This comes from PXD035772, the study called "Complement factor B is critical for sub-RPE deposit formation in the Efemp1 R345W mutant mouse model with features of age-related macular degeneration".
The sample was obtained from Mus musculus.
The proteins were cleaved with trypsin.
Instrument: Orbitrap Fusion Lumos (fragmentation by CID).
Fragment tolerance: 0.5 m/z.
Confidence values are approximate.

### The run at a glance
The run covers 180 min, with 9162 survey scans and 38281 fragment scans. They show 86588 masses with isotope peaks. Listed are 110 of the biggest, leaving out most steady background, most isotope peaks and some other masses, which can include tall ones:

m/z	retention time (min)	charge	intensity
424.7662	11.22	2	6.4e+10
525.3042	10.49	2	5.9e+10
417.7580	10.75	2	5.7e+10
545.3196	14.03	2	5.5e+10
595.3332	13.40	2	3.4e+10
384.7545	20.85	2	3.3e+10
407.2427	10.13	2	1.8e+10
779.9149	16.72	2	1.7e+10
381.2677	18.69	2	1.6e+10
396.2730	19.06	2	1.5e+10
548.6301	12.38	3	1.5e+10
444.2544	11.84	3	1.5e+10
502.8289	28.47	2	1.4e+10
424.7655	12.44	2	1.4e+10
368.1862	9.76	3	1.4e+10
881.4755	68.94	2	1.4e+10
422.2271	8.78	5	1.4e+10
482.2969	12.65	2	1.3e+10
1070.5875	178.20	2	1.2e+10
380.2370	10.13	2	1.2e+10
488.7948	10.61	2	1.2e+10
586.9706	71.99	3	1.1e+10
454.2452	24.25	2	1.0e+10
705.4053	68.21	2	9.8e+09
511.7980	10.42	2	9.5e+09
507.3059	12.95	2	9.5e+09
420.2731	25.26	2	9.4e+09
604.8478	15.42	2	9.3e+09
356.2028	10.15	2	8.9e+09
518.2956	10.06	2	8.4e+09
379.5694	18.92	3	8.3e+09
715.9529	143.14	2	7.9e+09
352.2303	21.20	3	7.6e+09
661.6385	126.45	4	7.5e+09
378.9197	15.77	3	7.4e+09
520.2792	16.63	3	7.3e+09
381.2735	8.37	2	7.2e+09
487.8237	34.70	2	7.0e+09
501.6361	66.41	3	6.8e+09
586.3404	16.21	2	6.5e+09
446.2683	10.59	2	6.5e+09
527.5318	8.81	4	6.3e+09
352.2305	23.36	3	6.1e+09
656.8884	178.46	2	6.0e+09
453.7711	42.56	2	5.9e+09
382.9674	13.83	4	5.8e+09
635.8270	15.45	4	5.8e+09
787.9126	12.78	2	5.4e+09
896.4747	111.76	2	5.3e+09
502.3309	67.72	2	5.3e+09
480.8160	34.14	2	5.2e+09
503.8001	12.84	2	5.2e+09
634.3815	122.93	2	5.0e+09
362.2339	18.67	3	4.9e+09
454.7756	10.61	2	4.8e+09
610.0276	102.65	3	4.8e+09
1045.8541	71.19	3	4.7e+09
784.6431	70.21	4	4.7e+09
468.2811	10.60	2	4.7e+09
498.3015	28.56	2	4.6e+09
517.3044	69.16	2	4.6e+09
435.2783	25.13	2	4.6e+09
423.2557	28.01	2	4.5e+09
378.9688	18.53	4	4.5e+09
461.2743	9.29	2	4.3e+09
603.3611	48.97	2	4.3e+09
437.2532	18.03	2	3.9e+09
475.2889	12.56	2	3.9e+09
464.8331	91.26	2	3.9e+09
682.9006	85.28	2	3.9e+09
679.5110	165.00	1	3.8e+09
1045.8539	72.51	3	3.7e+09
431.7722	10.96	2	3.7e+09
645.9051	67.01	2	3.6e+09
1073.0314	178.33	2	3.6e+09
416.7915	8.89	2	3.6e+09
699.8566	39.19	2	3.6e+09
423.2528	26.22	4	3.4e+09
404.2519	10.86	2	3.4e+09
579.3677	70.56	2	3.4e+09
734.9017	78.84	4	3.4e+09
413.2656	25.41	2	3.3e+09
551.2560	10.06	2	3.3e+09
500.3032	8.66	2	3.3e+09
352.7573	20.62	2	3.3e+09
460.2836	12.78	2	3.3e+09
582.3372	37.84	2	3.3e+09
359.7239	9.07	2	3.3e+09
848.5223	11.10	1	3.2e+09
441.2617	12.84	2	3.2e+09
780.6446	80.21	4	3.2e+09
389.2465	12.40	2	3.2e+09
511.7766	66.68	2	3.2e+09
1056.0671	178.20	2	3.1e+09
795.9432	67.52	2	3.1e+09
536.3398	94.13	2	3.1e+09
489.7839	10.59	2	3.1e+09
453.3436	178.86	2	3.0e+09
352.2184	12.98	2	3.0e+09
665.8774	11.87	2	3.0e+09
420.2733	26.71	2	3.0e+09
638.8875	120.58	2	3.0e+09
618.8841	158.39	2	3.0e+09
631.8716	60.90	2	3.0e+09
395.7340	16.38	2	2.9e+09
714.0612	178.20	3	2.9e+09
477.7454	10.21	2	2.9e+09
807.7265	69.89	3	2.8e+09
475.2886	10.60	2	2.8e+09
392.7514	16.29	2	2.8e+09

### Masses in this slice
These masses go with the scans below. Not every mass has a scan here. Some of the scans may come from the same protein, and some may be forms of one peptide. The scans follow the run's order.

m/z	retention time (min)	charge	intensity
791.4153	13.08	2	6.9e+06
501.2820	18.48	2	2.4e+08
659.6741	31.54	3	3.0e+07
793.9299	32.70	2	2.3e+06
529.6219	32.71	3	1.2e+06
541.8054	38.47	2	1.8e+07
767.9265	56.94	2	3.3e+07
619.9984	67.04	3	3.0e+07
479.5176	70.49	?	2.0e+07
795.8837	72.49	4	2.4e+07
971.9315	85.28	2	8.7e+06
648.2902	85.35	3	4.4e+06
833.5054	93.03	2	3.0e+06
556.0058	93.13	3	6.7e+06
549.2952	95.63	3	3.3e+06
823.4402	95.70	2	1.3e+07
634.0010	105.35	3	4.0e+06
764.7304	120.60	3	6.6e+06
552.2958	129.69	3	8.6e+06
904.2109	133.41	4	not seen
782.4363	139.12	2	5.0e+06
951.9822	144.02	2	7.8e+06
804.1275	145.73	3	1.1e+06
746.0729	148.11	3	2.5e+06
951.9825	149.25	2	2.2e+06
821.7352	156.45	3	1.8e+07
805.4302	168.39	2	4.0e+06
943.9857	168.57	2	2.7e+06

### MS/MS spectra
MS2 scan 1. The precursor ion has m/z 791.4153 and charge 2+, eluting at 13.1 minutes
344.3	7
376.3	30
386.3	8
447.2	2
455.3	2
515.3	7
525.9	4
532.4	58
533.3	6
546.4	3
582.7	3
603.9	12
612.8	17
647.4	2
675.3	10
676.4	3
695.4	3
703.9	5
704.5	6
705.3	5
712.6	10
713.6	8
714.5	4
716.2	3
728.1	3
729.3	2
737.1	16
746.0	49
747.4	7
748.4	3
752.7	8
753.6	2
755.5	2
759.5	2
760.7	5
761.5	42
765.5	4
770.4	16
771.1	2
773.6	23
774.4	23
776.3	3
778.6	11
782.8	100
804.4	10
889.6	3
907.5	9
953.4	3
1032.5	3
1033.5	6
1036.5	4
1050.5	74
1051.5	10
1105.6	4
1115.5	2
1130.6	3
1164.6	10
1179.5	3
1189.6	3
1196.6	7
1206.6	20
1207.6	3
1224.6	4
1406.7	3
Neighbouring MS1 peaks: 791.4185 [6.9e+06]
Candidate: (tmt)-RC(cam)EEMDRK(tmt), 0.99
Annotated peaks:
344.3	7	none
376.3	30	y1
386.3	8	b1
447.2	2	none
455.3	2	none
515.3	7	y2-NH3
525.9	4	none
532.4	58	y2
533.3	6	y2 M+1
546.4	3	b2
582.7	3	none
603.9	12	b7^2+
612.8	17	none
647.4	2	none
675.3	10	b3
676.4	3	b3 M+1
695.4	3	none
703.9	5	none
704.5	6	none
705.3	5	none
712.6	10	none
713.6	8	none
714.5	4	none
716.2	3	none
728.1	3	none
729.3	2	none
737.1	16	none
746.0	49	none
747.4	7	none
748.4	3	none
752.7	8	none
753.6	2	none
755.5	2	none
759.5	2	none
760.7	5	none
761.5	42	none
765.5	4	none
770.4	16	none
771.1	2	none
773.6	23	none
774.4	23	none
776.3	3	none
778.6	11	y4
782.8	100	precursor-H2O^2+
804.4	10	b4
889.6	3	y5-H2O
907.5	9	y5
953.4	3	none
1032.5	3	b6-H2O
1033.5	6	b6-NH3
1036.5	4	y6
1050.5	74	b6
1051.5	10	b6 M+1
1105.6	4	none
1115.5	2	none
1130.6	3	none
1164.6	10	none
1179.5	3	y7-NH3
1189.6	3	b7-NH3
1196.6	7	y7
1206.6	20	b7
1207.6	3	b7 M+1
1224.6	4	none
1406.7	3	none

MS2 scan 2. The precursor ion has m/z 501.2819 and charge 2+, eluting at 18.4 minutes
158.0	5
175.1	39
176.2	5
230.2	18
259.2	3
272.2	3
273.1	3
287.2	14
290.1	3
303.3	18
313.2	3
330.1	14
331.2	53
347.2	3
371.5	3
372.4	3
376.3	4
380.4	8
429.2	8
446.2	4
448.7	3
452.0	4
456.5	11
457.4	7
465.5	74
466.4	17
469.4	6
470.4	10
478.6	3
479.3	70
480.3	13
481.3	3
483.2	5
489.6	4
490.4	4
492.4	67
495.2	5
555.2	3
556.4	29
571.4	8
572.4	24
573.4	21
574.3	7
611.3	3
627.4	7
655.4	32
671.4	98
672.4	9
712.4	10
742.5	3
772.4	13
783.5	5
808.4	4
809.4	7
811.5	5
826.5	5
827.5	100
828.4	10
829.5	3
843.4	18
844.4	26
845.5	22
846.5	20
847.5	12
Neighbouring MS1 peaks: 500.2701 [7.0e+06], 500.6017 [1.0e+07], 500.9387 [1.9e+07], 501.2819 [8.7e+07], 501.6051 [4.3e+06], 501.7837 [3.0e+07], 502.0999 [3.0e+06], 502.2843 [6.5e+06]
Candidate: (tmt)-TPQVGDR, 0.99
Annotated peaks:
158.0	5	y1-NH3
175.1	39	y1
176.2	5	none
230.2	18	none
259.2	3	none
272.2	3	y2-H2O
273.1	3	y2-NH3
287.2	14	none
290.1	3	y2
303.3	18	a1
313.2	3	none
330.1	14	y3-NH3
331.2	53	b1
347.2	3	y3
371.5	3	none
372.4	3	none
376.3	4	none
380.4	8	none
429.2	8	y4-NH3
446.2	4	y4
448.7	3	none
452.0	4	none
456.5	11	none
457.4	7	none
465.5	74	none
466.4	17	none
469.4	6	none
470.4	10	none
478.6	3	none
479.3	70	none
480.3	13	none
481.3	3	none
483.2	5	none
489.6	4	none
490.4	4	none
492.4	67	precursor-H2O^2+
495.2	5	none
555.2	3	none
556.4	29	b3
571.4	8	none
572.4	24	none
573.4	21	none
574.3	7	none
611.3	3	none
627.4	7	a4
655.4	32	b4
671.4	98	y6
672.4	9	y6 M+1
712.4	10	b5
742.5	3	none
772.4	13	none
783.5	5	none
808.4	4	none
809.4	7	b6-H2O
811.5	5	none
826.5	5	none
827.5	100	b6
828.4	10	b6 M+1
829.5	3	none
843.4	18	none
844.4	26	none
845.5	22	none
846.5	20	none
847.5	12	none

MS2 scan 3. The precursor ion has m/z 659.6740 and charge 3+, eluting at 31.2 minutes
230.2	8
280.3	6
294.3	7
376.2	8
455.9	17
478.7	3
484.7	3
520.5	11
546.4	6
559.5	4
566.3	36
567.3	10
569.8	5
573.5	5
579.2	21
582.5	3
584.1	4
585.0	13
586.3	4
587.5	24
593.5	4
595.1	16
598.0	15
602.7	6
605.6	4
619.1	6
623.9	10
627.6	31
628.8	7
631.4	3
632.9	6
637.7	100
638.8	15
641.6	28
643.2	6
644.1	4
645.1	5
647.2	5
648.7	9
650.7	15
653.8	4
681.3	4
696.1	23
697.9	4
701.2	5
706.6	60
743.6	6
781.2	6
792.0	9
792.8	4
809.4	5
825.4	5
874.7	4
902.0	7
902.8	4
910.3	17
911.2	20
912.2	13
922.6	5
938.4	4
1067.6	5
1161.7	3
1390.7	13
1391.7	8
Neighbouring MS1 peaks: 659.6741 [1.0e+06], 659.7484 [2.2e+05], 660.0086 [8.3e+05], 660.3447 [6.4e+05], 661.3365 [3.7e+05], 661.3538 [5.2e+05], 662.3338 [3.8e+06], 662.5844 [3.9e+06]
Candidate: (tmt)-K(tmt)PPEEEQDGNYGR, 0.99
Annotated peaks:
230.2	8	none
280.3	6	none
294.3	7	b1^2+
376.2	8	none
455.9	17	b4^2+
478.7	3	none
484.7	3	none
520.5	11	b5^2+
546.4	6	none
559.5	4	a1
566.3	36	y5
567.3	10	y5 M+1
569.8	5	none
573.5	5	none
579.2	21	none
582.5	3	none
584.1	4	none
585.0	13	b6^2+
586.3	4	none
587.5	24	b1
593.5	4	none
595.1	16	none
598.0	15	none
602.7	6	none
605.6	4	none
619.1	6	none
623.9	10	none
627.6	31	none
628.8	7	none
631.4	3	none
632.9	6	none
637.7	100	none
638.8	15	none
641.6	28	none
643.2	6	none
644.1	4	none
645.1	5	none
647.2	5	y11^2+
648.7	9	b7^2+
650.7	15	none
653.8	4	precursor-H2O^3+
681.3	4	y6
696.1	23	y12^2+
697.9	4	none
701.2	5	none
706.6	60	b8^2+
743.6	6	none
781.2	6	none
792.0	9	b10^2+
792.8	4	none
809.4	5	y7
825.4	5	none
874.7	4	none
902.0	7	b12^2+
902.8	4	none
910.3	17	none
911.2	20	none
912.2	13	none
922.6	5	none
938.4	4	y8
1067.6	5	y9
1161.7	3	none
1390.7	13	y12
1391.7	8	y12 M+1

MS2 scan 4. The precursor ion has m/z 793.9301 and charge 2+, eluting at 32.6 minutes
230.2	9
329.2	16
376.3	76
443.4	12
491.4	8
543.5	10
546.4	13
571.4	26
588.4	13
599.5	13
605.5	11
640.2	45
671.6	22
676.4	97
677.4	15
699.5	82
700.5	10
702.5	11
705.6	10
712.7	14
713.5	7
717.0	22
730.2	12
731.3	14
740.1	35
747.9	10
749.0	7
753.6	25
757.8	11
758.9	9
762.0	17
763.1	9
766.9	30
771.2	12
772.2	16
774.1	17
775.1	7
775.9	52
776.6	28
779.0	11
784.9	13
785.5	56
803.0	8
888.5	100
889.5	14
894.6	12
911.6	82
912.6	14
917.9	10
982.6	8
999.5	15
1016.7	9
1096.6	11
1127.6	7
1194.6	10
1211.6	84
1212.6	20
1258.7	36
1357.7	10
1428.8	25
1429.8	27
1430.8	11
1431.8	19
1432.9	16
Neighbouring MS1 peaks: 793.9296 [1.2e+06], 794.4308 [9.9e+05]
Candidate: (tmt)-VNQQPN(deam)ANDK(tmt), 0.99
Annotated peaks:
230.2	9	none
329.2	16	b1
376.3	76	y1
443.4	12	b2
491.4	8	y2
543.5	10	a3
546.4	13	none
571.4	26	b3
588.4	13	y3-NH3
599.5	13	none
605.5	11	y3
640.2	45	none
671.6	22	a4
676.4	97	y4
677.4	15	y4 M+1
699.5	82	b4
700.5	10	b4 M+1
702.5	11	none
705.6	10	none
712.7	14	none
713.5	7	none
717.0	22	none
730.2	12	none
731.3	14	none
740.1	35	none
747.9	10	none
749.0	7	none
753.6	25	none
757.8	11	none
758.9	9	none
762.0	17	none
763.1	9	none
766.9	30	none
771.2	12	none
772.2	16	none
774.1	17	none
775.1	7	none
775.9	52	none
776.6	28	none
779.0	11	none
784.9	13	precursor-H2O^2+
785.5	56	none
803.0	8	none
888.5	100	y6
889.5	14	y6 M+1
894.6	12	b6-NH3
911.6	82	b6
912.6	14	b6 M+1
917.9	10	none
982.6	8	b7
999.5	15	y7-NH3
1016.7	9	y7
1096.6	11	b8
1127.6	7	y8-NH3
1194.6	10	b9-NH3
1211.6	84	b9
1212.6	20	b9 M+1
1258.7	36	y9
1357.7	10	none
1428.8	25	none
1429.8	27	none
1430.8	11	none
1431.8	19	none
1432.9	16	none

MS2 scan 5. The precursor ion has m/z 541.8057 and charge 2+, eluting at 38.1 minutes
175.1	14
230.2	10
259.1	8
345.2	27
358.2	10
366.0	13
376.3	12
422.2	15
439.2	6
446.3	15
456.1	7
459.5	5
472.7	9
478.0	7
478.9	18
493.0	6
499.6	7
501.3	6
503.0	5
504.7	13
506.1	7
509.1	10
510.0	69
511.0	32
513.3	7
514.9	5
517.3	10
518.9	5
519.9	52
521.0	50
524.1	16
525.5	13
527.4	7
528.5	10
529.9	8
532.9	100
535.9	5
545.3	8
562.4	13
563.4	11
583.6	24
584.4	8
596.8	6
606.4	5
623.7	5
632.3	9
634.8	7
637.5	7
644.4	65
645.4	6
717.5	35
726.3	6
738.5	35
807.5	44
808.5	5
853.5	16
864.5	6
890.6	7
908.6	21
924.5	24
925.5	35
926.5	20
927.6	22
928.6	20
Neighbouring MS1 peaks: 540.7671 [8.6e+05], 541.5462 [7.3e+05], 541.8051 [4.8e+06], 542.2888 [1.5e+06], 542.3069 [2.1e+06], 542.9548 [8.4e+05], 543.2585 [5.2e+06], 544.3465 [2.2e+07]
Candidate: (tmt)-DTVVYTR, 0.98
Annotated peaks:
175.1	14	y1
230.2	10	none
259.1	8	none
345.2	27	b1
358.2	10	none
366.0	13	none
376.3	12	none
422.2	15	y3-NH3
439.2	6	y3
446.3	15	b2
456.1	7	none
459.5	5	none
472.7	9	none
478.0	7	none
478.9	18	none
493.0	6	none
499.6	7	none
501.3	6	none
503.0	5	none
504.7	13	none
506.1	7	none
509.1	10	none
510.0	69	none
511.0	32	none
513.3	7	none
514.9	5	none
517.3	10	a3
518.9	5	none
519.9	52	none
521.0	50	none
524.1	16	none
525.5	13	none
527.4	7	b3-H2O
528.5	10	none
529.9	8	none
532.9	100	precursor-H2O^2+
535.9	5	none
545.3	8	b3
562.4	13	none
563.4	11	none
583.6	24	none
584.4	8	none
596.8	6	none
606.4	5	none
623.7	5	none
632.3	9	none
634.8	7	none
637.5	7	y5
644.4	65	b4
645.4	6	b4 M+1
717.5	35	none
726.3	6	none
738.5	35	y6
807.5	44	b5
808.5	5	b5 M+1
853.5	16	none
864.5	6	none
890.6	7	b6-H2O
908.6	21	b6
924.5	24	none
925.5	35	none
926.5	20	none
927.6	22	none
928.6	20	none

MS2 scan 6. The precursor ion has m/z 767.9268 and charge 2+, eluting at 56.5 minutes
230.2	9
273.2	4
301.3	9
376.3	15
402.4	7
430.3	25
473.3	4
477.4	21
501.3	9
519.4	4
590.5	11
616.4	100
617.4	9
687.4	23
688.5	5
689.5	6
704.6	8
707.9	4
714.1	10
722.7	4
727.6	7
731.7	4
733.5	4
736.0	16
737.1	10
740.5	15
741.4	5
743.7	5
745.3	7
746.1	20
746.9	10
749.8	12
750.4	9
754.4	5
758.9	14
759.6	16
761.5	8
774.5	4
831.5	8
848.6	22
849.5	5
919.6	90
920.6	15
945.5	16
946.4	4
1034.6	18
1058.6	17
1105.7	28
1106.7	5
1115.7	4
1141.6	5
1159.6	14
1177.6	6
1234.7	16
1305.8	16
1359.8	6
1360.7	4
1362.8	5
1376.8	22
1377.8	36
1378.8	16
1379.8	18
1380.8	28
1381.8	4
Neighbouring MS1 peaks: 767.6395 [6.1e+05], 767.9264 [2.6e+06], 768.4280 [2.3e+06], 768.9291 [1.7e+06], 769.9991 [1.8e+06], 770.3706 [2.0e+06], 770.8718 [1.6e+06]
Candidate: (tmt)-AEADASGNLTK(tmt), 0.99
Annotated peaks:
230.2	9	none
273.2	4	a1
301.3	9	b1
376.3	15	y1
402.4	7	a2
430.3	25	b2
473.3	4	a3
477.4	21	y2
501.3	9	b3
519.4	4	none
590.5	11	y3
616.4	100	b4
617.4	9	b4 M+1
687.4	23	b5
688.5	5	b5 M+1
689.5	6	none
704.6	8	y4
707.9	4	none
714.1	10	none
722.7	4	none
727.6	7	none
731.7	4	none
733.5	4	none
736.0	16	none
737.1	10	none
740.5	15	none
741.4	5	none
743.7	5	none
745.3	7	none
746.1	20	none
746.9	10	none
749.8	12	none
750.4	9	none
754.4	5	none
758.9	14	precursor-H2O^2+
759.6	16	none
761.5	8	y5
774.5	4	b6
831.5	8	none
848.6	22	y6
849.5	5	y6 M+1
919.6	90	y7
920.6	15	y7 M+1
945.5	16	b8
946.4	4	b8 M+1
1034.6	18	y8
1058.6	17	b9
1105.7	28	y9
1106.7	5	y9 M+1
1115.7	4	none
1141.6	5	b10-H2O
1159.6	14	b10
1177.6	6	none
1234.7	16	y10
1305.8	16	none
1359.8	6	none
1360.7	4	none
1362.8	5	none
1376.8	22	none
1377.8	36	none
1378.8	16	none
1379.8	18	none
1380.8	28	none
1381.8	4	none

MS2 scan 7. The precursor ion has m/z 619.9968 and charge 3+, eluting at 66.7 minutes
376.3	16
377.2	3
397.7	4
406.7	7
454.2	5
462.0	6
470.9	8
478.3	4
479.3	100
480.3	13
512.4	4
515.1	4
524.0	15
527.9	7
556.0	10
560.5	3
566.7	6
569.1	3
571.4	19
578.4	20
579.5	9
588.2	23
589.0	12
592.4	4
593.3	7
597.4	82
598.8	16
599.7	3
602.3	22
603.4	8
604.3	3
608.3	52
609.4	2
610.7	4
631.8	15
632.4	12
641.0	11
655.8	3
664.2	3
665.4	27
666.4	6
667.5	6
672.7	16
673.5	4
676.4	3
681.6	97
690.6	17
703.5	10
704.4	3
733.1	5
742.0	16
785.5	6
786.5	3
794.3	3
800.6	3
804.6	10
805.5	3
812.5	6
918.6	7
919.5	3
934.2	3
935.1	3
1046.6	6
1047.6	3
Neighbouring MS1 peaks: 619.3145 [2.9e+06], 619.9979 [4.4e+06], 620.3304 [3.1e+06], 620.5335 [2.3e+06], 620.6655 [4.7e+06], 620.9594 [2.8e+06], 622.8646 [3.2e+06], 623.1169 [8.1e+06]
Candidate: (tmt)-TGTLTTNQM(ox)SVCK(tmt), 0.99
Annotated peaks:
376.3	16	y1
377.2	3	y1 M+1
397.7	4	none
406.7	7	none
454.2	5	none
462.0	6	none
470.9	8	y6^2+
478.3	4	none
479.3	100	y2
480.3	13	y2 M+1
512.4	4	none
515.1	4	none
524.0	15	b8^2+
527.9	7	y7^2+
556.0	10	none
560.5	3	none
566.7	6	none
569.1	3	none
571.4	19	none
578.4	20	y3
579.5	9	y3 M+1
588.2	23	none
589.0	12	none
592.4	4	none
593.3	7	none
597.4	82	b9^2+
598.8	16	none
599.7	3	none
602.3	22	b4
603.4	8	b4 M+1
604.3	3	none
608.3	52	none
609.4	2	none
610.7	4	none
631.8	15	b10-H2O^2+
632.4	12	none
641.0	11	b10^2+
655.8	3	none
664.2	3	none
665.4	27	y4
666.4	6	y4 M+1
667.5	6	none
672.7	16	none
673.5	4	none
676.4	3	none
681.6	97	b11-H2O^2+
690.6	17	b11^2+
703.5	10	b5
704.4	3	b5 M+1
733.1	5	none
742.0	16	b12^2+
785.5	6	none
786.5	3	none
794.3	3	none
800.6	3	none
804.6	10	b6
805.5	3	b6 M+1
812.5	6	y5
918.6	7	b7
919.5	3	b7 M+1
934.2	3	none
935.1	3	none
1046.6	6	b8
1047.6	3	b8 M+1

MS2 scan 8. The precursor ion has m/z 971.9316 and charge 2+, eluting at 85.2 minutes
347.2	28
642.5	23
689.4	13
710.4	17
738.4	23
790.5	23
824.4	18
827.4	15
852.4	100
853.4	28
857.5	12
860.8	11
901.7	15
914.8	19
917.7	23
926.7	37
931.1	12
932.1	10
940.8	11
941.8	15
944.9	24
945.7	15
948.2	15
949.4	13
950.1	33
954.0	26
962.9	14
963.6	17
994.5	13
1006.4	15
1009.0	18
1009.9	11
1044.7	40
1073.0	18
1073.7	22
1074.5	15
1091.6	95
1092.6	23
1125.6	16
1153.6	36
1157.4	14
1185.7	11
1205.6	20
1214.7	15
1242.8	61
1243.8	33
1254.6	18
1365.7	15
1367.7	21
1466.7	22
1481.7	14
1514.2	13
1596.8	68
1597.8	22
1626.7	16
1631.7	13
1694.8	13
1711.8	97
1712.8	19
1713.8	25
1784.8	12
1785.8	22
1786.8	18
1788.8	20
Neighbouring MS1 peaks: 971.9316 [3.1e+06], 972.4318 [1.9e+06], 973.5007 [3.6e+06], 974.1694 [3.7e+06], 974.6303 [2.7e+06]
Candidate: (tmt)-SC(cam)TC(cam)NPGFTLNDDGR, 0.99
Annotated peaks:
347.2	28	y3
642.5	23	none
689.4	13	y6
710.4	17	a4
738.4	23	b4
790.5	23	y7
824.4	18	a5
827.4	15	none
852.4	100	b5
853.4	28	b5 M+1
857.5	12	none
860.8	11	none
901.7	15	none
914.8	19	none
917.7	23	none
926.7	37	none
931.1	12	none
932.1	10	none
940.8	11	none
941.8	15	none
944.9	24	none
945.7	15	none
948.2	15	none
949.4	13	none
950.1	33	none
954.0	26	none
962.9	14	precursor-H2O^2+
963.6	17	none
994.5	13	y9
1006.4	15	b7
1009.0	18	none
1009.9	11	none
1044.7	40	none
1073.0	18	none
1073.7	22	none
1074.5	15	none
1091.6	95	y10
1092.6	23	y10 M+1
1125.6	16	a8
1153.6	36	b8
1157.4	14	none
1185.7	11	none
1205.6	20	y11
1214.7	15	none
1242.8	61	none
1243.8	33	none
1254.6	18	b9
1365.7	15	y12
1367.7	21	b10
1466.7	22	y13
1481.7	14	b11
1514.2	13	none
1596.8	68	b12
1597.8	22	b12 M+1
1626.7	16	y14
1631.7	13	none
1694.8	13	b13-NH3
1711.8	97	b13
1712.8	19	b13 M+1
1713.8	25	none
1784.8	12	none
1785.8	22	none
1786.8	18	none
1788.8	20	none

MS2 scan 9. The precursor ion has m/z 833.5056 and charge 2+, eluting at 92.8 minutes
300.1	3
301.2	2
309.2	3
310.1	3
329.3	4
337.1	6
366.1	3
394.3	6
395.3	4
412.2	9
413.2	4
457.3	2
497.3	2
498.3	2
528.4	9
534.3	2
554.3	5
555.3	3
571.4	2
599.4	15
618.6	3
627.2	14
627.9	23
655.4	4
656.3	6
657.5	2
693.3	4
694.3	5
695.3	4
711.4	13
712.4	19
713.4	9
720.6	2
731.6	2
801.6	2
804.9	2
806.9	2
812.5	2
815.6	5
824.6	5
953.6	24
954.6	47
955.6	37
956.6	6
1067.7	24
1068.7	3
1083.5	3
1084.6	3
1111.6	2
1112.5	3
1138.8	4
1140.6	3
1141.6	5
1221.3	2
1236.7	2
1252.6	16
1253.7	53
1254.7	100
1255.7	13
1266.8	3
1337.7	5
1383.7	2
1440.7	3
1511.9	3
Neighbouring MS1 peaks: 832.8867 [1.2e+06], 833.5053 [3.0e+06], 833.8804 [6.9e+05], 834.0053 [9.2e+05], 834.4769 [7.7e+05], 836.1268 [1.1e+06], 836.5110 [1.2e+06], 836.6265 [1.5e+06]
Candidate: (tmt)-VAGAAPPAAAAAAAK(tmt), 0.90
Annotated peaks:
300.1	3	none
301.2	2	none
309.2	3	none
310.1	3	none
329.3	4	b1
337.1	6	none
366.1	3	none
394.3	6	none
395.3	4	none
412.2	9	none
413.2	4	none
457.3	2	b3
497.3	2	none
498.3	2	none
528.4	9	b4
534.3	2	none
554.3	5	none
555.3	3	none
571.4	2	none
599.4	15	b5
618.6	3	none
627.2	14	none
627.9	23	none
655.4	4	none
656.3	6	none
657.5	2	none
693.3	4	none
694.3	5	none
695.3	4	none
711.4	13	none
712.4	19	none
713.4	9	none
720.6	2	none
731.6	2	y6
801.6	2	none
804.9	2	none
806.9	2	none
812.5	2	none
815.6	5	none
824.6	5	precursor-H2O^2+
953.6	24	y9-NH3
954.6	47	none
955.6	37	none
956.6	6	none
1067.7	24	y10
1068.7	3	y10 M+1
1083.5	3	none
1084.6	3	none
1111.6	2	none
1112.5	3	none
1138.8	4	y11
1140.6	3	none
1141.6	5	none
1221.3	2	none
1236.7	2	none
1252.6	16	none
1253.7	53	none
1254.7	100	none
1255.7	13	none
1266.8	3	y13
1337.7	5	y14
1383.7	2	none
1440.7	3	none
1511.9	3	none

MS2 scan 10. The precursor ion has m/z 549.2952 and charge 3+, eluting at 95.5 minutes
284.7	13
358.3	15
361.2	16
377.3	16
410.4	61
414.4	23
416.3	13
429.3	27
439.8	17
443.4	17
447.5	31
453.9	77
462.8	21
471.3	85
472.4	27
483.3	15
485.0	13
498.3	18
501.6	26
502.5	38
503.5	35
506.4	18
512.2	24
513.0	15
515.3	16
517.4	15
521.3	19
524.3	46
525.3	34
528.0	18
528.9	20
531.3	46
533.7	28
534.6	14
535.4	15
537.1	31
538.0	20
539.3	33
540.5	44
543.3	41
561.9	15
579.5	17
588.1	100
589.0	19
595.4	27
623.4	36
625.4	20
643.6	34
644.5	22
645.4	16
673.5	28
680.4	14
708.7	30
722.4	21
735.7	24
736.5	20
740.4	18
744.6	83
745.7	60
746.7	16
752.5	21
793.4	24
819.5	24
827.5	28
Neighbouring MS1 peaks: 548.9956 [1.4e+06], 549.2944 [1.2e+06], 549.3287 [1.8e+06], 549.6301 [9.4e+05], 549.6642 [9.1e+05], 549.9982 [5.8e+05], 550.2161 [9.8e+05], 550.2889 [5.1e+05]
Candidate: (tmt)-GAAPVDSPVVYADR, 0.99
Annotated peaks:
284.7	13	none
358.3	15	b2
361.2	16	y3
377.3	16	none
410.4	61	y7^2+
414.4	23	b7^2+
416.3	13	none
429.3	27	b3
439.8	17	none
443.4	17	none
447.5	31	none
453.9	77	y8^2+
462.8	21	b8^2+
471.3	85	none
472.4	27	none
483.3	15	none
485.0	13	none
498.3	18	none
501.6	26	none
502.5	38	none
503.5	35	none
506.4	18	none
512.2	24	none
513.0	15	none
515.3	16	none
517.4	15	none
521.3	19	none
524.3	46	y4
525.3	34	none
528.0	18	none
528.9	20	none
531.3	46	none
533.7	28	none
534.6	14	none
535.4	15	none
537.1	31	none
538.0	20	none
539.3	33	none
540.5	44	none
543.3	41	precursor-H2O^3+
561.9	15	b10^2+
579.5	17	none
588.1	100	none
589.0	19	none
595.4	27	none
623.4	36	y5
625.4	20	b5
643.6	34	b11^2+
644.5	22	none
645.4	16	none
673.5	28	none
680.4	14	y13^2+
708.7	30	none
722.4	21	y6
735.7	24	none
736.5	20	b13^2+
740.4	18	b6
744.6	83	none
745.7	60	none
746.7	16	none
752.5	21	none
793.4	24	none
819.5	24	y7
827.5	28	b7

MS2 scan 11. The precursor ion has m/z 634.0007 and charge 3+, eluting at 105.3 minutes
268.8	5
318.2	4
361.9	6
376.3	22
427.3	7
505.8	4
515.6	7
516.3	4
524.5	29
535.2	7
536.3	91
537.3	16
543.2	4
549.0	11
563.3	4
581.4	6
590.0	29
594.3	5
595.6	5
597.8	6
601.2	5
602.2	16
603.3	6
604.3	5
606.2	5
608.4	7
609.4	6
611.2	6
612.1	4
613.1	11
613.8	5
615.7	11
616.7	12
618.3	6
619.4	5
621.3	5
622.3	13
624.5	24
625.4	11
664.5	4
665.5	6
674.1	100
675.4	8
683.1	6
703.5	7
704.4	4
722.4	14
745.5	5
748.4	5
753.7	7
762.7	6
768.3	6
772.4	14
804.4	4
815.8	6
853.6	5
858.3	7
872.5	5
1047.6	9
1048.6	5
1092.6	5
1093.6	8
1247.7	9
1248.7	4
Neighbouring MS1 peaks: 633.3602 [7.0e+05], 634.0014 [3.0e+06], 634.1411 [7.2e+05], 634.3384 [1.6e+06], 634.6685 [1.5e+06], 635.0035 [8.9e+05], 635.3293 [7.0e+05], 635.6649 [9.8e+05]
Against scan 7, this peptide measures about 42.01 Da heavier. Shared peaks include that scan's b4, b5, b6 and y1. Shifted by that mass, divided by the ion's charge: scan 7's y7^2+ to 549.0.
Candidate: (tmt)-TGTLTTN(deam)QMSVC(cam)K(tmt), 0.65 or (tmt)-TGTLTTNQ(deam)MSVC(cam)K(tmt), 0.30
Localization is not certain.
Annotated peaks (first sequence):
268.8	5	none
318.2	4	y3^2+
361.9	6	none
376.3	22	y1
427.3	7	y5^2+
505.8	4	none
515.6	7	none
516.3	4	none
524.5	29	b8^2+
535.2	7	none
536.3	91	y2
537.3	16	y2 M+1
543.2	4	none
549.0	11	y7^2+
563.3	4	none
581.4	6	none
590.0	29	b9^2+
594.3	5	none
595.6	5	none
597.8	6	none
601.2	5	none
602.2	16	b4
603.3	6	b4 M+1
604.3	5	none
606.2	5	none
608.4	7	none
609.4	6	none
611.2	6	none
612.1	4	none
613.1	11	none
613.8	5	none
615.7	11	none
616.7	12	none
618.3	6	y3-NH3
619.4	5	none
621.3	5	none
622.3	13	none
624.5	24	b10-H2O^2+
625.4	11	none
664.5	4	none
665.5	6	none
674.1	100	b11-H2O^2+
675.4	8	none
683.1	6	none
703.5	7	b5
704.4	4	none
722.4	14	y4
745.5	5	none
748.4	5	none
753.7	7	none
762.7	6	none
768.3	6	none
772.4	14	none
804.4	4	b6
815.8	6	none
853.6	5	y5
858.3	7	none
872.5	5	none
1047.6	9	b8
1048.6	5	b8 M+1
1092.6	5	none
1093.6	8	none
1247.7	9	b10-H2O
1248.7	4	b10-H2O M+1

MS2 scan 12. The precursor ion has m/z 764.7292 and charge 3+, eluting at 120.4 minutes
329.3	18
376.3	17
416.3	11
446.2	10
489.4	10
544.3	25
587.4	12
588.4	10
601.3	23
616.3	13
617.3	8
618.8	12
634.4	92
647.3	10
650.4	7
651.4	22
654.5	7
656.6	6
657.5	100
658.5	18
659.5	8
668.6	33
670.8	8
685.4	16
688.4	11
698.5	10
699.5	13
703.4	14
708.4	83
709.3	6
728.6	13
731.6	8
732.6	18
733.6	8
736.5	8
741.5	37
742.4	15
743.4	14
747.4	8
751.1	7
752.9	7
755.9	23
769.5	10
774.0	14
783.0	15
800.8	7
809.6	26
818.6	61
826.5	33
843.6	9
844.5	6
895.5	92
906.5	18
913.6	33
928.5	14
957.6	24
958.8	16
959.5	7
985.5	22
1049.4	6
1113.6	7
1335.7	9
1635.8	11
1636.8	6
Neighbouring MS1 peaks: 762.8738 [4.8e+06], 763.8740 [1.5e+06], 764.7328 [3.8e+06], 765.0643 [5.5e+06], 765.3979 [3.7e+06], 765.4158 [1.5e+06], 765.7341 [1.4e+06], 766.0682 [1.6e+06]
Candidate: (tmt)-DEITAM(ox)TGDGVNDAPALK(tmt), 0.99
Annotated peaks:
329.3	18	y4^2+
376.3	17	y1
416.3	11	none
446.2	10	a2
489.4	10	y2
544.3	25	none
587.4	12	b3
588.4	10	none
601.3	23	none
616.3	13	none
617.3	8	none
618.8	12	b10^2+
634.4	92	y11-H2O^2+
647.3	10	none
650.4	7	none
651.4	22	none
654.5	7	none
656.6	6	none
657.5	100	y4
658.5	18	y4 M+1
659.5	8	none
668.6	33	b11^2+
670.8	8	none
685.4	16	none
688.4	11	b4
698.5	10	none
699.5	13	none
703.4	14	none
708.4	83	none
709.3	6	none
728.6	13	y5
731.6	8	none
732.6	18	none
733.6	8	none
736.5	8	none
741.5	37	b5-H2O
742.4	15	b5-H2O M+1
743.4	14	none
747.4	8	none
751.1	7	none
752.9	7	none
755.9	23	none
769.5	10	none
774.0	14	b13-H2O^2+
783.0	15	b13^2+
800.8	7	none
809.6	26	b14-H2O^2+
818.6	61	b14^2+
826.5	33	y6-NH3
843.6	9	y6
844.5	6	none
895.5	92	none
906.5	18	b6
913.6	33	none
928.5	14	none
957.6	24	y7
958.8	16	y7 M+1
959.5	7	b17^2+
985.5	22	none
1049.4	6	none
1113.6	7	y9
1335.7	9	b11
1635.8	11	b14
1636.8	6	b14 M+1

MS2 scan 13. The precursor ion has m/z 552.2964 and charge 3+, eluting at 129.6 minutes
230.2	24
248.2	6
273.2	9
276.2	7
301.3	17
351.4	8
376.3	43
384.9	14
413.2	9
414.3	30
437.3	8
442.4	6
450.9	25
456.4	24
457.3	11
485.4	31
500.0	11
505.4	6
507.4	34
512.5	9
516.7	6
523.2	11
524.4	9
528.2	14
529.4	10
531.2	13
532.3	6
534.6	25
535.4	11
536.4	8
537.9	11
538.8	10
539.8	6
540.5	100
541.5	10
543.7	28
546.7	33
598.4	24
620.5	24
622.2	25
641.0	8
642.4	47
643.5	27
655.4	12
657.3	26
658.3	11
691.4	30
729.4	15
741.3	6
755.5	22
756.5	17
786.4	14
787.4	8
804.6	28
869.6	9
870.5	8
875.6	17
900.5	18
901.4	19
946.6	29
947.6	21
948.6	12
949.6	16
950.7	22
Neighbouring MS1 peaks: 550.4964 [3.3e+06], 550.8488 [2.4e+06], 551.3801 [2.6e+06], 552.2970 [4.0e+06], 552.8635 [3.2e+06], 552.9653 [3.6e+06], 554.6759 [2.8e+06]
Candidate: (tmt)-LIWINEEDHTR, 0.99
Annotated peaks:
230.2	24	none
248.2	6	none
273.2	9	none
276.2	7	y2
301.3	17	none
351.4	8	none
376.3	43	none
384.9	14	none
413.2	9	y3
414.3	30	none
437.3	8	none
442.4	6	none
450.9	25	y7^2+
456.4	24	b2
457.3	11	none
485.4	31	none
500.0	11	b6^2+
505.4	6	none
507.4	34	y8^2+
512.5	9	none
516.7	6	none
523.2	11	none
524.4	9	none
528.2	14	y4
529.4	10	none
531.2	13	none
532.3	6	none
534.6	25	none
535.4	11	none
536.4	8	none
537.9	11	none
538.8	10	none
539.8	6	none
540.5	100	none
541.5	10	none
543.7	28	none
546.7	33	none
598.4	24	none
620.5	24	none
622.2	25	none
641.0	8	none
642.4	47	b3
643.5	27	none
655.4	12	none
657.3	26	y5 or y10^2+
658.3	11	none
691.4	30	none
729.4	15	none
741.3	6	none
755.5	22	b4
756.5	17	none
786.4	14	y6
787.4	8	y6 M+1
804.6	28	none
869.6	9	b5
870.5	8	none
875.6	17	none
900.5	18	y7
901.4	19	none
946.6	29	none
947.6	21	none
948.6	12	none
949.6	16	none
950.7	22	none

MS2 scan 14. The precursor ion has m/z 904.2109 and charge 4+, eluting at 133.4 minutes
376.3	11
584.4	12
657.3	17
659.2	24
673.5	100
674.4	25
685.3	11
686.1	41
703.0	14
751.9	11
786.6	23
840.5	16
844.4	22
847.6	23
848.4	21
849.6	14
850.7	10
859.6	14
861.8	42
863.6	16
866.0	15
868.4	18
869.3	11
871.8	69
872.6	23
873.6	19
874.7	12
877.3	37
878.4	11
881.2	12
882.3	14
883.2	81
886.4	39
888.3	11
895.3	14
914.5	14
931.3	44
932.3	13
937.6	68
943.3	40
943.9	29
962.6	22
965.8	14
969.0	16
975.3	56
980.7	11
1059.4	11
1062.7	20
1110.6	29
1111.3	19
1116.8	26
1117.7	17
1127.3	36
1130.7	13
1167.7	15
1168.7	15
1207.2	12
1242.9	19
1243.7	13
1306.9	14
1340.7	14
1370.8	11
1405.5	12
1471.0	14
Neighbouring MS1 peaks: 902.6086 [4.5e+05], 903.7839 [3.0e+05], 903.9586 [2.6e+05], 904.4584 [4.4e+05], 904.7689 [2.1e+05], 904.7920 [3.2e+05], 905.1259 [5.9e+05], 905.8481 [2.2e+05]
Candidate: (tmt)-K(tmt)VEETVATSEM(ox)DESLEC(cam)AGAQSLPAEK(tmt) isolated at M+1, 0.98
Annotated peaks:
376.3	11	y1
584.4	12	none
657.3	17	none
659.2	24	b8^2+
673.5	100	y4
674.4	25	y4 M+1
685.3	11	none
686.1	41	none
703.0	14	none
751.9	11	none
786.6	23	y5
840.5	16	b11^2+
844.4	22	none
847.6	23	none
848.4	21	none
849.6	14	none
850.7	10	none
859.6	14	none
861.8	42	none
863.6	16	none
866.0	15	none
868.4	18	none
869.3	11	none
871.8	69	none
872.6	23	none
873.6	19	none
874.7	12	none
877.3	37	none
878.4	11	none
881.2	12	none
882.3	14	none
883.2	81	none
886.4	39	none
888.3	11	none
895.3	14	none
914.5	14	none
931.3	44	none
932.3	13	none
937.6	68	none
943.3	40	none
943.9	29	none
962.6	22	b13^2+
965.8	14	none
969.0	16	none
975.3	56	none
980.7	11	none
1059.4	11	none
1062.7	20	b15^2+
1110.6	29	none
1111.3	19	none
1116.8	26	a6
1117.7	17	none
1127.3	36	b16^2+
1130.7	13	none
1167.7	15	none
1168.7	15	none
1207.2	12	b17^2+
1242.9	19	b18^2+
1243.7	13	none
1306.9	14	b20^2+
1340.7	14	none
1370.8	11	b21^2+
1405.5	12	none
1471.0	14	b23^2+

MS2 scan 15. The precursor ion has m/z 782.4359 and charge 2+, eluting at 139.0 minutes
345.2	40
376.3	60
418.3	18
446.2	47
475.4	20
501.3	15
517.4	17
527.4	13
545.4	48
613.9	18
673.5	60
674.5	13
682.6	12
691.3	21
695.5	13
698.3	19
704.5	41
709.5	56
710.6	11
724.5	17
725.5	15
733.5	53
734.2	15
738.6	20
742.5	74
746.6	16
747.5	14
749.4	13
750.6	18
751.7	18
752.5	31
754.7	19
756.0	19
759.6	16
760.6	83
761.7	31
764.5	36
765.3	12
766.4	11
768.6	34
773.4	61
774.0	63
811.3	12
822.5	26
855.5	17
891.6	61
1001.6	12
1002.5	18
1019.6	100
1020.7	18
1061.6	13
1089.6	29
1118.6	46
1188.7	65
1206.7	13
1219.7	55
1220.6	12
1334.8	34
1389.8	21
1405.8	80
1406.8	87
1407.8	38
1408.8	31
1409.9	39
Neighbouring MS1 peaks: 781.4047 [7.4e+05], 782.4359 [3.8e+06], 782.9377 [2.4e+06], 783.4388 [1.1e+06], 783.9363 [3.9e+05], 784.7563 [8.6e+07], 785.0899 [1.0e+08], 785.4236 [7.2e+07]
Candidate: unidentified

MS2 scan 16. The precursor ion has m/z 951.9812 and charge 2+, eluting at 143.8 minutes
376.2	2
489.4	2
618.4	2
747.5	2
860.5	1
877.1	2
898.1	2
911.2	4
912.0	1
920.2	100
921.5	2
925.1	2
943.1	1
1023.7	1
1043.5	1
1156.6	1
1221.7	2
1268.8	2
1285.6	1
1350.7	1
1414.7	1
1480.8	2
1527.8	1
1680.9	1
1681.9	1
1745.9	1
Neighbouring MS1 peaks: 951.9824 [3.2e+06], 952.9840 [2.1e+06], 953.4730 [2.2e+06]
Candidate: (tmt)-EM(ox)ENMYIEELK(tmt), 0.70 or (tmt)-EMENM(ox)YIEELK(tmt), 0.20
Localization is not certain.
Annotated peaks (first sequence):
376.2	2	none
489.4	2	y2
618.4	2	y3
747.5	2	y4
860.5	1	none
877.1	2	none
898.1	2	none
911.2	4	none
912.0	1	none
920.2	100	none
921.5	2	none
925.1	2	none
943.1	1	none
1023.7	1	none
1043.5	1	b6
1156.6	1	b7
1221.7	2	none
1268.8	2	y8
1285.6	1	b8
1350.7	1	none
1414.7	1	b9
1480.8	2	none
1527.8	1	none
1680.9	1	none
1681.9	1	none
1745.9	1	none

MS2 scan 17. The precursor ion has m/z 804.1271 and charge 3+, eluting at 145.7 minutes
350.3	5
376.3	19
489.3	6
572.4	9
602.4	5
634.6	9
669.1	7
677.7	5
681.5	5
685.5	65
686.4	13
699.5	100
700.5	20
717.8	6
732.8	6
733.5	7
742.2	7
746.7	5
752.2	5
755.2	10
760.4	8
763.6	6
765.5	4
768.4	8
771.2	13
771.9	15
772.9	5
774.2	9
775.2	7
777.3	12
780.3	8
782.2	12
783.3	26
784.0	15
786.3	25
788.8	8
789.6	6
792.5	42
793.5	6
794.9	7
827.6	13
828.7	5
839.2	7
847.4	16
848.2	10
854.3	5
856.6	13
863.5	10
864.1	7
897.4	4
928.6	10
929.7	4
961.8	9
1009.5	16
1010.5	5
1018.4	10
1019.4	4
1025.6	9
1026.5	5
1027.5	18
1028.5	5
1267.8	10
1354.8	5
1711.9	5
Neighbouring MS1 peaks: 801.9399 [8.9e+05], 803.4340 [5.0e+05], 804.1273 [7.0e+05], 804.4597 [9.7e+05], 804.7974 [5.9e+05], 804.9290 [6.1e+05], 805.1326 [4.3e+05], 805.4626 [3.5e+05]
Candidate: (tmt)-IQTLPN(deam)QNQSQTQPLLK(tmt), 0.80 or (tmt)-IQTLPNQ(deam)NQSQTQPLLK(tmt), 0.05 or (tmt)-IQ(deam)TLPNQNQSQTQPLLK(tmt), 0.05
Localization is not certain.
Annotated peaks (first sequence):
350.3	5	y4^2+
376.3	19	y1
489.3	6	y2
572.4	9	b3 or y8^2+
602.4	5	y3
634.6	9	b9^2+
669.1	7	b10-H2O^2+
677.7	5	none
681.5	5	y4-H2O
685.5	65	b4
686.4	13	b4 M+1
699.5	100	y4
700.5	20	y4 M+1
717.8	6	none
732.8	6	b11-H2O^2+
733.5	7	none
742.2	7	b11^2+
746.7	5	none
752.2	5	none
755.2	10	none
760.4	8	none
763.6	6	none
765.5	4	b5-NH3
768.4	8	none
771.2	13	none
771.9	15	none
772.9	5	none
774.2	9	none
775.2	7	none
777.3	12	none
780.3	8	none
782.2	12	none
783.3	26	none
784.0	15	none
786.3	25	none
788.8	8	none
789.6	6	none
792.5	42	b12^2+
793.5	6	none
794.9	7	none
827.6	13	y5
828.7	5	y5 M+1
839.2	7	none
847.4	16	b13-H2O^2+
848.2	10	none
854.3	5	none
856.6	13	b13^2+
863.5	10	y13^2+
864.1	7	none
897.4	4	b6
928.6	10	y6
929.7	4	y6 M+1
961.8	9	b15^2+ or y15-H2O^2+
1009.5	16	none
1010.5	5	none
1018.4	10	b16^2+
1019.4	4	none
1025.6	9	b7
1026.5	5	b7 M+1
1027.5	18	none
1028.5	5	none
1267.8	10	b9
1354.8	5	b10
1711.9	5	b13

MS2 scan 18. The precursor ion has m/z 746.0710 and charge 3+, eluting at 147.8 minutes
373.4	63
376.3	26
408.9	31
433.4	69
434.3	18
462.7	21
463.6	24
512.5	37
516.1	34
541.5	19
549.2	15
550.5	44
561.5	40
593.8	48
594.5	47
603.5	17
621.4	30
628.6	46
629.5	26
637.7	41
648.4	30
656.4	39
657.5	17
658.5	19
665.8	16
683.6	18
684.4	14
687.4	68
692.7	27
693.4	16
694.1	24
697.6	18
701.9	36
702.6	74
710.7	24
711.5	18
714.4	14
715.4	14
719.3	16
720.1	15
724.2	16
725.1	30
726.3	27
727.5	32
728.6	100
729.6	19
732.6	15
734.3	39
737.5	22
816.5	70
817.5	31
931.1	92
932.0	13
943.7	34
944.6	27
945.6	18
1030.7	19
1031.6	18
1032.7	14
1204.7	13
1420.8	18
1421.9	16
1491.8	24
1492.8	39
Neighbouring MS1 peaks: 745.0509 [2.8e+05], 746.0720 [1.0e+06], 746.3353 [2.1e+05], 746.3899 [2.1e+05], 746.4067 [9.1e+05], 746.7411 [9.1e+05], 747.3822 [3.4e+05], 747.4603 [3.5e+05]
Candidate: (tmt)-VDLVSSLSSSSEAPSQGK(tmt), 0.99
Annotated peaks:
373.4	63	y5^2+
376.3	26	y1
408.9	31	y6^2+
433.4	69	y2
434.3	18	y2 M+1
462.7	21	none
463.6	24	none
512.5	37	none
516.1	34	none
541.5	19	none
549.2	15	none
550.5	44	b9-H2O^2+
561.5	40	y3
593.8	48	none
594.5	47	none
603.5	17	none
621.4	30	none
628.6	46	none
629.5	26	none
637.7	41	b11-H2O^2+
648.4	30	y4
656.4	39	b4
657.5	17	b4 M+1
658.5	19	none
665.8	16	none
683.6	18	none
684.4	14	none
687.4	68	none
692.7	27	none
693.4	16	none
694.1	24	none
697.6	18	none
701.9	36	none
702.6	74	none
710.7	24	none
711.5	18	none
714.4	14	none
715.4	14	none
719.3	16	none
720.1	15	none
724.2	16	none
725.1	30	none
726.3	27	none
727.5	32	none
728.6	100	none
729.6	19	none
732.6	15	none
734.3	39	none
737.5	22	b13-H2O^2+
816.5	70	y6
817.5	31	y6 M+1
931.1	92	b17^2+
932.0	13	none
943.7	34	b7
944.6	27	none
945.6	18	y7
1030.7	19	b8
1031.6	18	none
1032.7	14	none
1204.7	13	b10
1420.8	18	b12
1421.9	16	b12 M+1
1491.8	24	b13
1492.8	39	none

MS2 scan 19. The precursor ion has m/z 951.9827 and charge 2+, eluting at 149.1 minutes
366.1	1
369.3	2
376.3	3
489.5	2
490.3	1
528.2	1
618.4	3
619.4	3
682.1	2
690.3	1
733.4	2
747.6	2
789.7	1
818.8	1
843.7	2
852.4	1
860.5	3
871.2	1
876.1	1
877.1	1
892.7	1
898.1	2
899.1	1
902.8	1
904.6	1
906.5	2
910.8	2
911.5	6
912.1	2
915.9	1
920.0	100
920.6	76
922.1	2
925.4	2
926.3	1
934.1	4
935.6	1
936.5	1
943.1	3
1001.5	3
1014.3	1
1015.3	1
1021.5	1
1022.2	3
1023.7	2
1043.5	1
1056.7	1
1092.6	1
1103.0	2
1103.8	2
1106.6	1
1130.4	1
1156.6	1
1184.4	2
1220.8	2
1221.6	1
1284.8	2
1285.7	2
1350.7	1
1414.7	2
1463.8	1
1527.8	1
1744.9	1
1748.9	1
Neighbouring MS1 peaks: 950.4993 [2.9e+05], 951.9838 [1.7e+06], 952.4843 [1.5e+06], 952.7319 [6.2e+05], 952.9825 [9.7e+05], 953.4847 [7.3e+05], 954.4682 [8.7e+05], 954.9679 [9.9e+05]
Candidate: (tmt)-EMENM(ox)YIEELK(tmt), 0.90
Annotated peaks:
366.1	1	none
369.3	2	none
376.3	3	y1
489.5	2	y2
490.3	1	none
528.2	1	none
618.4	3	y3
619.4	3	b3
682.1	2	none
690.3	1	none
733.4	2	none
747.6	2	y4
789.7	1	none
818.8	1	none
843.7	2	y5-NH3
852.4	1	none
860.5	3	y5
871.2	1	none
876.1	1	none
877.1	1	none
892.7	1	none
898.1	2	none
899.1	1	none
902.8	1	none
904.6	1	none
906.5	2	none
910.8	2	none
911.5	6	none
912.1	2	none
915.9	1	none
920.0	100	none
920.6	76	none
922.1	2	none
925.4	2	none
926.3	1	none
934.1	4	none
935.6	1	none
936.5	1	none
943.1	3	precursor-H2O^2+
1001.5	3	none
1014.3	1	none
1015.3	1	none
1021.5	1	none
1022.2	3	none
1023.7	2	none
1043.5	1	b6
1056.7	1	none
1092.6	1	none
1103.0	2	none
1103.8	2	none
1106.6	1	none
1130.4	1	none
1156.6	1	b7
1184.4	2	none
1220.8	2	none
1221.6	1	none
1284.8	2	none
1285.7	2	b8
1350.7	1	none
1414.7	2	b9
1463.8	1	none
1527.8	1	none
1744.9	1	none
1748.9	1	none

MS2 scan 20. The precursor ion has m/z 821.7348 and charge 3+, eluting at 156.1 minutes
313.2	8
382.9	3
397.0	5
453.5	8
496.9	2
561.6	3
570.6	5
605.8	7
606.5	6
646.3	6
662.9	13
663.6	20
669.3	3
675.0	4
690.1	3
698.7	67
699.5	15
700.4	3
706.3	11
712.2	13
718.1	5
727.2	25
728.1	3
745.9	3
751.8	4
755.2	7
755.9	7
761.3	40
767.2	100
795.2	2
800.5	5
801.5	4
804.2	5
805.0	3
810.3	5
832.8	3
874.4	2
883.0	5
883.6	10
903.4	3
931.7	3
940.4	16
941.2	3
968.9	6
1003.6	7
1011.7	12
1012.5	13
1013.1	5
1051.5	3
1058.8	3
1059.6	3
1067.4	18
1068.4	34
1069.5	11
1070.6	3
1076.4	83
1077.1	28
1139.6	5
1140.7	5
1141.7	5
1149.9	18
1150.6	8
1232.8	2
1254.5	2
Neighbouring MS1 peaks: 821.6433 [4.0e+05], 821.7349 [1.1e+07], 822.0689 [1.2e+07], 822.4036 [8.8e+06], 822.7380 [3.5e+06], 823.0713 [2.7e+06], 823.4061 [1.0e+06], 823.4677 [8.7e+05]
Candidate: (tmt)-HTGPGILSM(ox)ANAGPNTNGSQFF, 0.75 or (tmt)-HTGP(ox)GILSMANAGPNTNGSQFF, 0.20
Localization is not certain.
Annotated peaks (first sequence):
313.2	8	y2
382.9	3	none
397.0	5	none
453.5	8	none
496.9	2	none
561.6	3	none
570.6	5	none
605.8	7	none
606.5	6	none
646.3	6	none
662.9	13	b11^2+
663.6	20	none
669.3	3	none
675.0	4	none
690.1	3	none
698.7	67	b12^2+
699.5	15	none
700.4	3	none
706.3	11	none
712.2	13	none
718.1	5	none
727.2	25	b13^2+
728.1	3	none
745.9	3	none
751.8	4	none
755.2	7	none
755.9	7	none
761.3	40	none
767.2	100	none
795.2	2	none
800.5	5	y7
801.5	4	none
804.2	5	none
805.0	3	none
810.3	5	none
832.8	3	none
874.4	2	none
883.0	5	none
883.6	10	none
903.4	3	none
931.7	3	none
940.4	16	b17^2+
941.2	3	none
968.9	6	none
1003.6	7	none
1011.7	12	y9
1012.5	13	none
1013.1	5	none
1051.5	3	none
1058.8	3	none
1059.6	3	none
1067.4	18	none
1068.4	34	y10
1069.5	11	y10 M+1
1070.6	3	none
1076.4	83	b20^2+
1077.1	28	none
1139.6	5	none
1140.7	5	none
1141.7	5	none
1149.9	18	b21^2+
1150.6	8	none
1232.8	2	none
1254.5	2	none

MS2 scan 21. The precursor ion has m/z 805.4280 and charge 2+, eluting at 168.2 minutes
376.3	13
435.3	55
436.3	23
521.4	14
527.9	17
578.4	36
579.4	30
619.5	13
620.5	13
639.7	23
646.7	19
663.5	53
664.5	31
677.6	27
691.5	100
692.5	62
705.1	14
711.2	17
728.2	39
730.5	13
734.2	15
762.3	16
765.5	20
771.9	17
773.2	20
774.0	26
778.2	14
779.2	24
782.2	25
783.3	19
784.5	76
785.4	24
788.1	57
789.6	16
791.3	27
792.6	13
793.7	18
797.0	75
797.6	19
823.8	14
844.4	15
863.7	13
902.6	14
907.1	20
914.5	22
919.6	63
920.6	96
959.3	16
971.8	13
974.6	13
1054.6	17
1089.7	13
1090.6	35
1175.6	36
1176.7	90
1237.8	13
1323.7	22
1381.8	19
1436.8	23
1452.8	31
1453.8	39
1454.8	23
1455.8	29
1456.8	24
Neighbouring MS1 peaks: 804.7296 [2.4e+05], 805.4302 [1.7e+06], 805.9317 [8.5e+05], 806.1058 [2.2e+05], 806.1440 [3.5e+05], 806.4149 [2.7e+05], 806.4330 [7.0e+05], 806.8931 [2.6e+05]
Candidate: (tmt)-GSFGLPGQSDFLR, 0.98
Annotated peaks:
376.3	13	none
435.3	55	y3
436.3	23	none
521.4	14	b3
527.9	17	none
578.4	36	b4
579.4	30	none
619.5	13	none
620.5	13	none
639.7	23	none
646.7	19	none
663.5	53	a5
664.5	31	none
677.6	27	none
691.5	100	b5
692.5	62	none
705.1	14	none
711.2	17	none
728.2	39	none
730.5	13	none
734.2	15	none
762.3	16	none
765.5	20	y6
771.9	17	none
773.2	20	none
774.0	26	none
778.2	14	none
779.2	24	none
782.2	25	none
783.3	19	none
784.5	76	none
785.4	24	none
788.1	57	none
789.6	16	none
791.3	27	none
792.6	13	none
793.7	18	none
797.0	75	none
797.6	19	none
823.8	14	none
844.4	15	none
863.7	13	none
902.6	14	none
907.1	20	none
914.5	22	none
919.6	63	y8
920.6	96	none
959.3	16	none
971.8	13	none
974.6	13	none
1054.6	17	none
1089.7	13	y10
1090.6	35	none
1175.6	36	b10
1176.7	90	none
1237.8	13	none
1323.7	22	y12
1381.8	19	none
1436.8	23	none
1452.8	31	none
1453.8	39	none
1454.8	23	none
1455.8	29	none
1456.8	24	none

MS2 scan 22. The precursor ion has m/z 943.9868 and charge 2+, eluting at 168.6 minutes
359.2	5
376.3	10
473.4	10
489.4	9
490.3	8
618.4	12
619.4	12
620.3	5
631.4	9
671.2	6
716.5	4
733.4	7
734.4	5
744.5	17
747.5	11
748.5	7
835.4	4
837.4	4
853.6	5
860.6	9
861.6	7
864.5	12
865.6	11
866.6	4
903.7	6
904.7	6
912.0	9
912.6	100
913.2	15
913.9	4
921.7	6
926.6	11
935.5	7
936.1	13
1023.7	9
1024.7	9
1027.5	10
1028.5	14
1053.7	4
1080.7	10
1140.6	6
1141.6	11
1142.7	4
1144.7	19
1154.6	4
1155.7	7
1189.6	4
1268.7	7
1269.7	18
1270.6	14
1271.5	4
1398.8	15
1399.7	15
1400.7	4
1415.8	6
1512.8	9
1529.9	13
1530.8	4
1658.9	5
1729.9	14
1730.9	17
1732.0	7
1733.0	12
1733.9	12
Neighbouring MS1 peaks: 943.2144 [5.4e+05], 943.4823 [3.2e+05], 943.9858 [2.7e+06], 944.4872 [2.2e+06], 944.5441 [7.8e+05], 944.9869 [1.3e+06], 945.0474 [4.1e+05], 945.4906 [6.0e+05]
Relative to scan 19, the neutral mass is about 15.99 Da lighter. Recurring here: scan 19's b3, y1, y2, y3, y4 and y5. Shifted by that mass: scan 19's b6 to 1027.5, b7 to 1140.6, b8 to 1269.7, b9 to 1398.8.
Candidate: (tmt)-EMENMYIEELK(tmt), 0.99
Annotated peaks:
359.2	5	none
376.3	10	y1
473.4	10	none
489.4	9	y2
490.3	8	b2
618.4	12	y3
619.4	12	b3
620.3	5	b3 M+1
631.4	9	none
671.2	6	none
716.5	4	b4-NH3
733.4	7	b4
734.4	5	none
744.5	17	none
747.5	11	y4
748.5	7	none
835.4	4	none
837.4	4	none
853.6	5	none
860.6	9	y5
861.6	7	none
864.5	12	b5
865.6	11	none
866.6	4	none
903.7	6	none
904.7	6	none
912.0	9	none
912.6	100	none
913.2	15	none
913.9	4	none
921.7	6	none
926.6	11	none
935.5	7	none
936.1	13	none
1023.7	9	y6
1024.7	9	none
1027.5	10	b6
1028.5	14	none
1053.7	4	none
1080.7	10	none
1140.6	6	b7
1141.6	11	none
1142.7	4	none
1144.7	19	none
1154.6	4	y7
1155.7	7	none
1189.6	4	none
1268.7	7	y8
1269.7	18	b8
1270.6	14	b8 M+1
1271.5	4	none
1398.8	15	b9
1399.7	15	b9 M+1
1400.7	4	none
1415.8	6	none
1512.8	9	none
1529.9	13	none
1530.8	4	none
1658.9	5	none
1729.9	14	none
1730.9	17	none
1732.0	7	none
1733.0	12	none
1733.9	12	none

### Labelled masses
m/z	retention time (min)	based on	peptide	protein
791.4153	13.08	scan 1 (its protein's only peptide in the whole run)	(tmt)-RC(cam)EEMDRK(tmt)	Atp6v0a1 (rests on one peptide)
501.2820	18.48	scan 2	(tmt)-TPQVGDR	Ccar1
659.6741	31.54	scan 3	(tmt)-K(tmt)PPEEEQDGNYGR	Scel
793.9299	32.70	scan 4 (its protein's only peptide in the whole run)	(tmt)-VNQQPN(deam)ANDK(tmt)	Usp14 (rests on one peptide)
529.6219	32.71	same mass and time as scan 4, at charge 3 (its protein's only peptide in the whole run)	(tmt)-VNQQPN(deam)ANDK(tmt)	Usp14 (rests on one peptide)
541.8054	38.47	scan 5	(tmt)-DTVVYTR	Scel
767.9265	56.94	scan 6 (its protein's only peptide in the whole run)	(tmt)-AEADASGNLTK(tmt)	Akap12 (rests on one peptide)
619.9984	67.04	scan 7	(tmt)-TGTLTTNQM(ox)SVCK(tmt)	Atp2a1
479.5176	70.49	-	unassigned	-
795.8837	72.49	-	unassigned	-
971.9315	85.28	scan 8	(tmt)-SC(cam)TC(cam)NPGFTLNDDGR	Fbln5
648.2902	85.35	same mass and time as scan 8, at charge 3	(tmt)-SC(cam)TC(cam)NPGFTLNDDGR	Fbln5
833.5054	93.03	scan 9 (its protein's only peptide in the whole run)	(tmt)-VAGAAPPAAAAAAAK(tmt)	Eln (rests on one peptide)
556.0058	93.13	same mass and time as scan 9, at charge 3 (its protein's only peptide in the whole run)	(tmt)-VAGAAPPAAAAAAAK(tmt)	Eln (rests on one peptide)
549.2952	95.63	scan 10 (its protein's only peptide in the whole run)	(tmt)-GAAPVDSPVVYADR	Lmcd1 (rests on one peptide)
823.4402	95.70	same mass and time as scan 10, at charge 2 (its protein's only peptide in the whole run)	(tmt)-GAAPVDSPVVYADR	Lmcd1 (rests on one peptide)
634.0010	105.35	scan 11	(tmt)-TGTLTTN(deam)QMSVC(cam)K(tmt) (site uncertain)	Atp2a1
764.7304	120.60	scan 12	(tmt)-DEITAM(ox)TGDGVNDAPALK(tmt)	Atp2a1 (or a close relative)
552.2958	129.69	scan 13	(tmt)-LIWINEEDHTR	Ckmt2
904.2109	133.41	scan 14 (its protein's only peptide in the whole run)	(tmt)-K(tmt)VEETVATSEM(ox)DESLEC(cam)AGAQSLPAEK(tmt) isolated at M+1	Akap12 (rests on one peptide)
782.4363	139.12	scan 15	unassigned	-
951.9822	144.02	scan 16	(tmt)-EM(ox)ENMYIEELK(tmt) (site uncertain)	Cadps
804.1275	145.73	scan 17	(tmt)-IQTLPN(deam)QNQSQTQPLLK(tmt) (site uncertain)	Ccar1
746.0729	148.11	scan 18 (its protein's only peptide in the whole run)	(tmt)-VDLVSSLSSSSEAPSQGK(tmt)	Eci2 (or a close relative) (rests on one peptide)
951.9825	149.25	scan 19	(tmt)-EMENM(ox)YIEELK(tmt)	Cadps
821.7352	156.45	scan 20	(tmt)-HTGPGILSM(ox)ANAGPNTNGSQFF (site uncertain)	Ppia
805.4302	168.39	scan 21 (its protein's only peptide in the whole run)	(tmt)-GSFGLPGQSDFLR	Pitpnm2 (rests on one peptide)
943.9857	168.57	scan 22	(tmt)-EMENMYIEELK(tmt)	Cadps

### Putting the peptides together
- Scans 2 and 17: 2 peptides of Cell division cycle and apoptosis regulator protein 1 (Ccar1, Q8CH18). These scans cover residues 176-182 and 202-218 of its 1146 residues.
- Scans 3 and 5: 2 peptides of Sciellin (Scel, Q9EQG3). These scans cover residues 47-59 and 540-546 of its 652 residues.
- Scans 6 and 14: 2 peptides of A-kinase anchor protein 12 (Akap12, Q9WTQ5). These scans cover residues 1387-1413 and 1633-1643 of its 1684 residues.
- Scans 7, 11 and 12: 2 peptides of Sarcoplasmic/endoplasmic reticulum calcium ATPase 1 (Atp2a1, Q8R429). These scans cover residues 353-365 and 695-712 of its 994 residues. 1 of the peptides could also come from a close relative.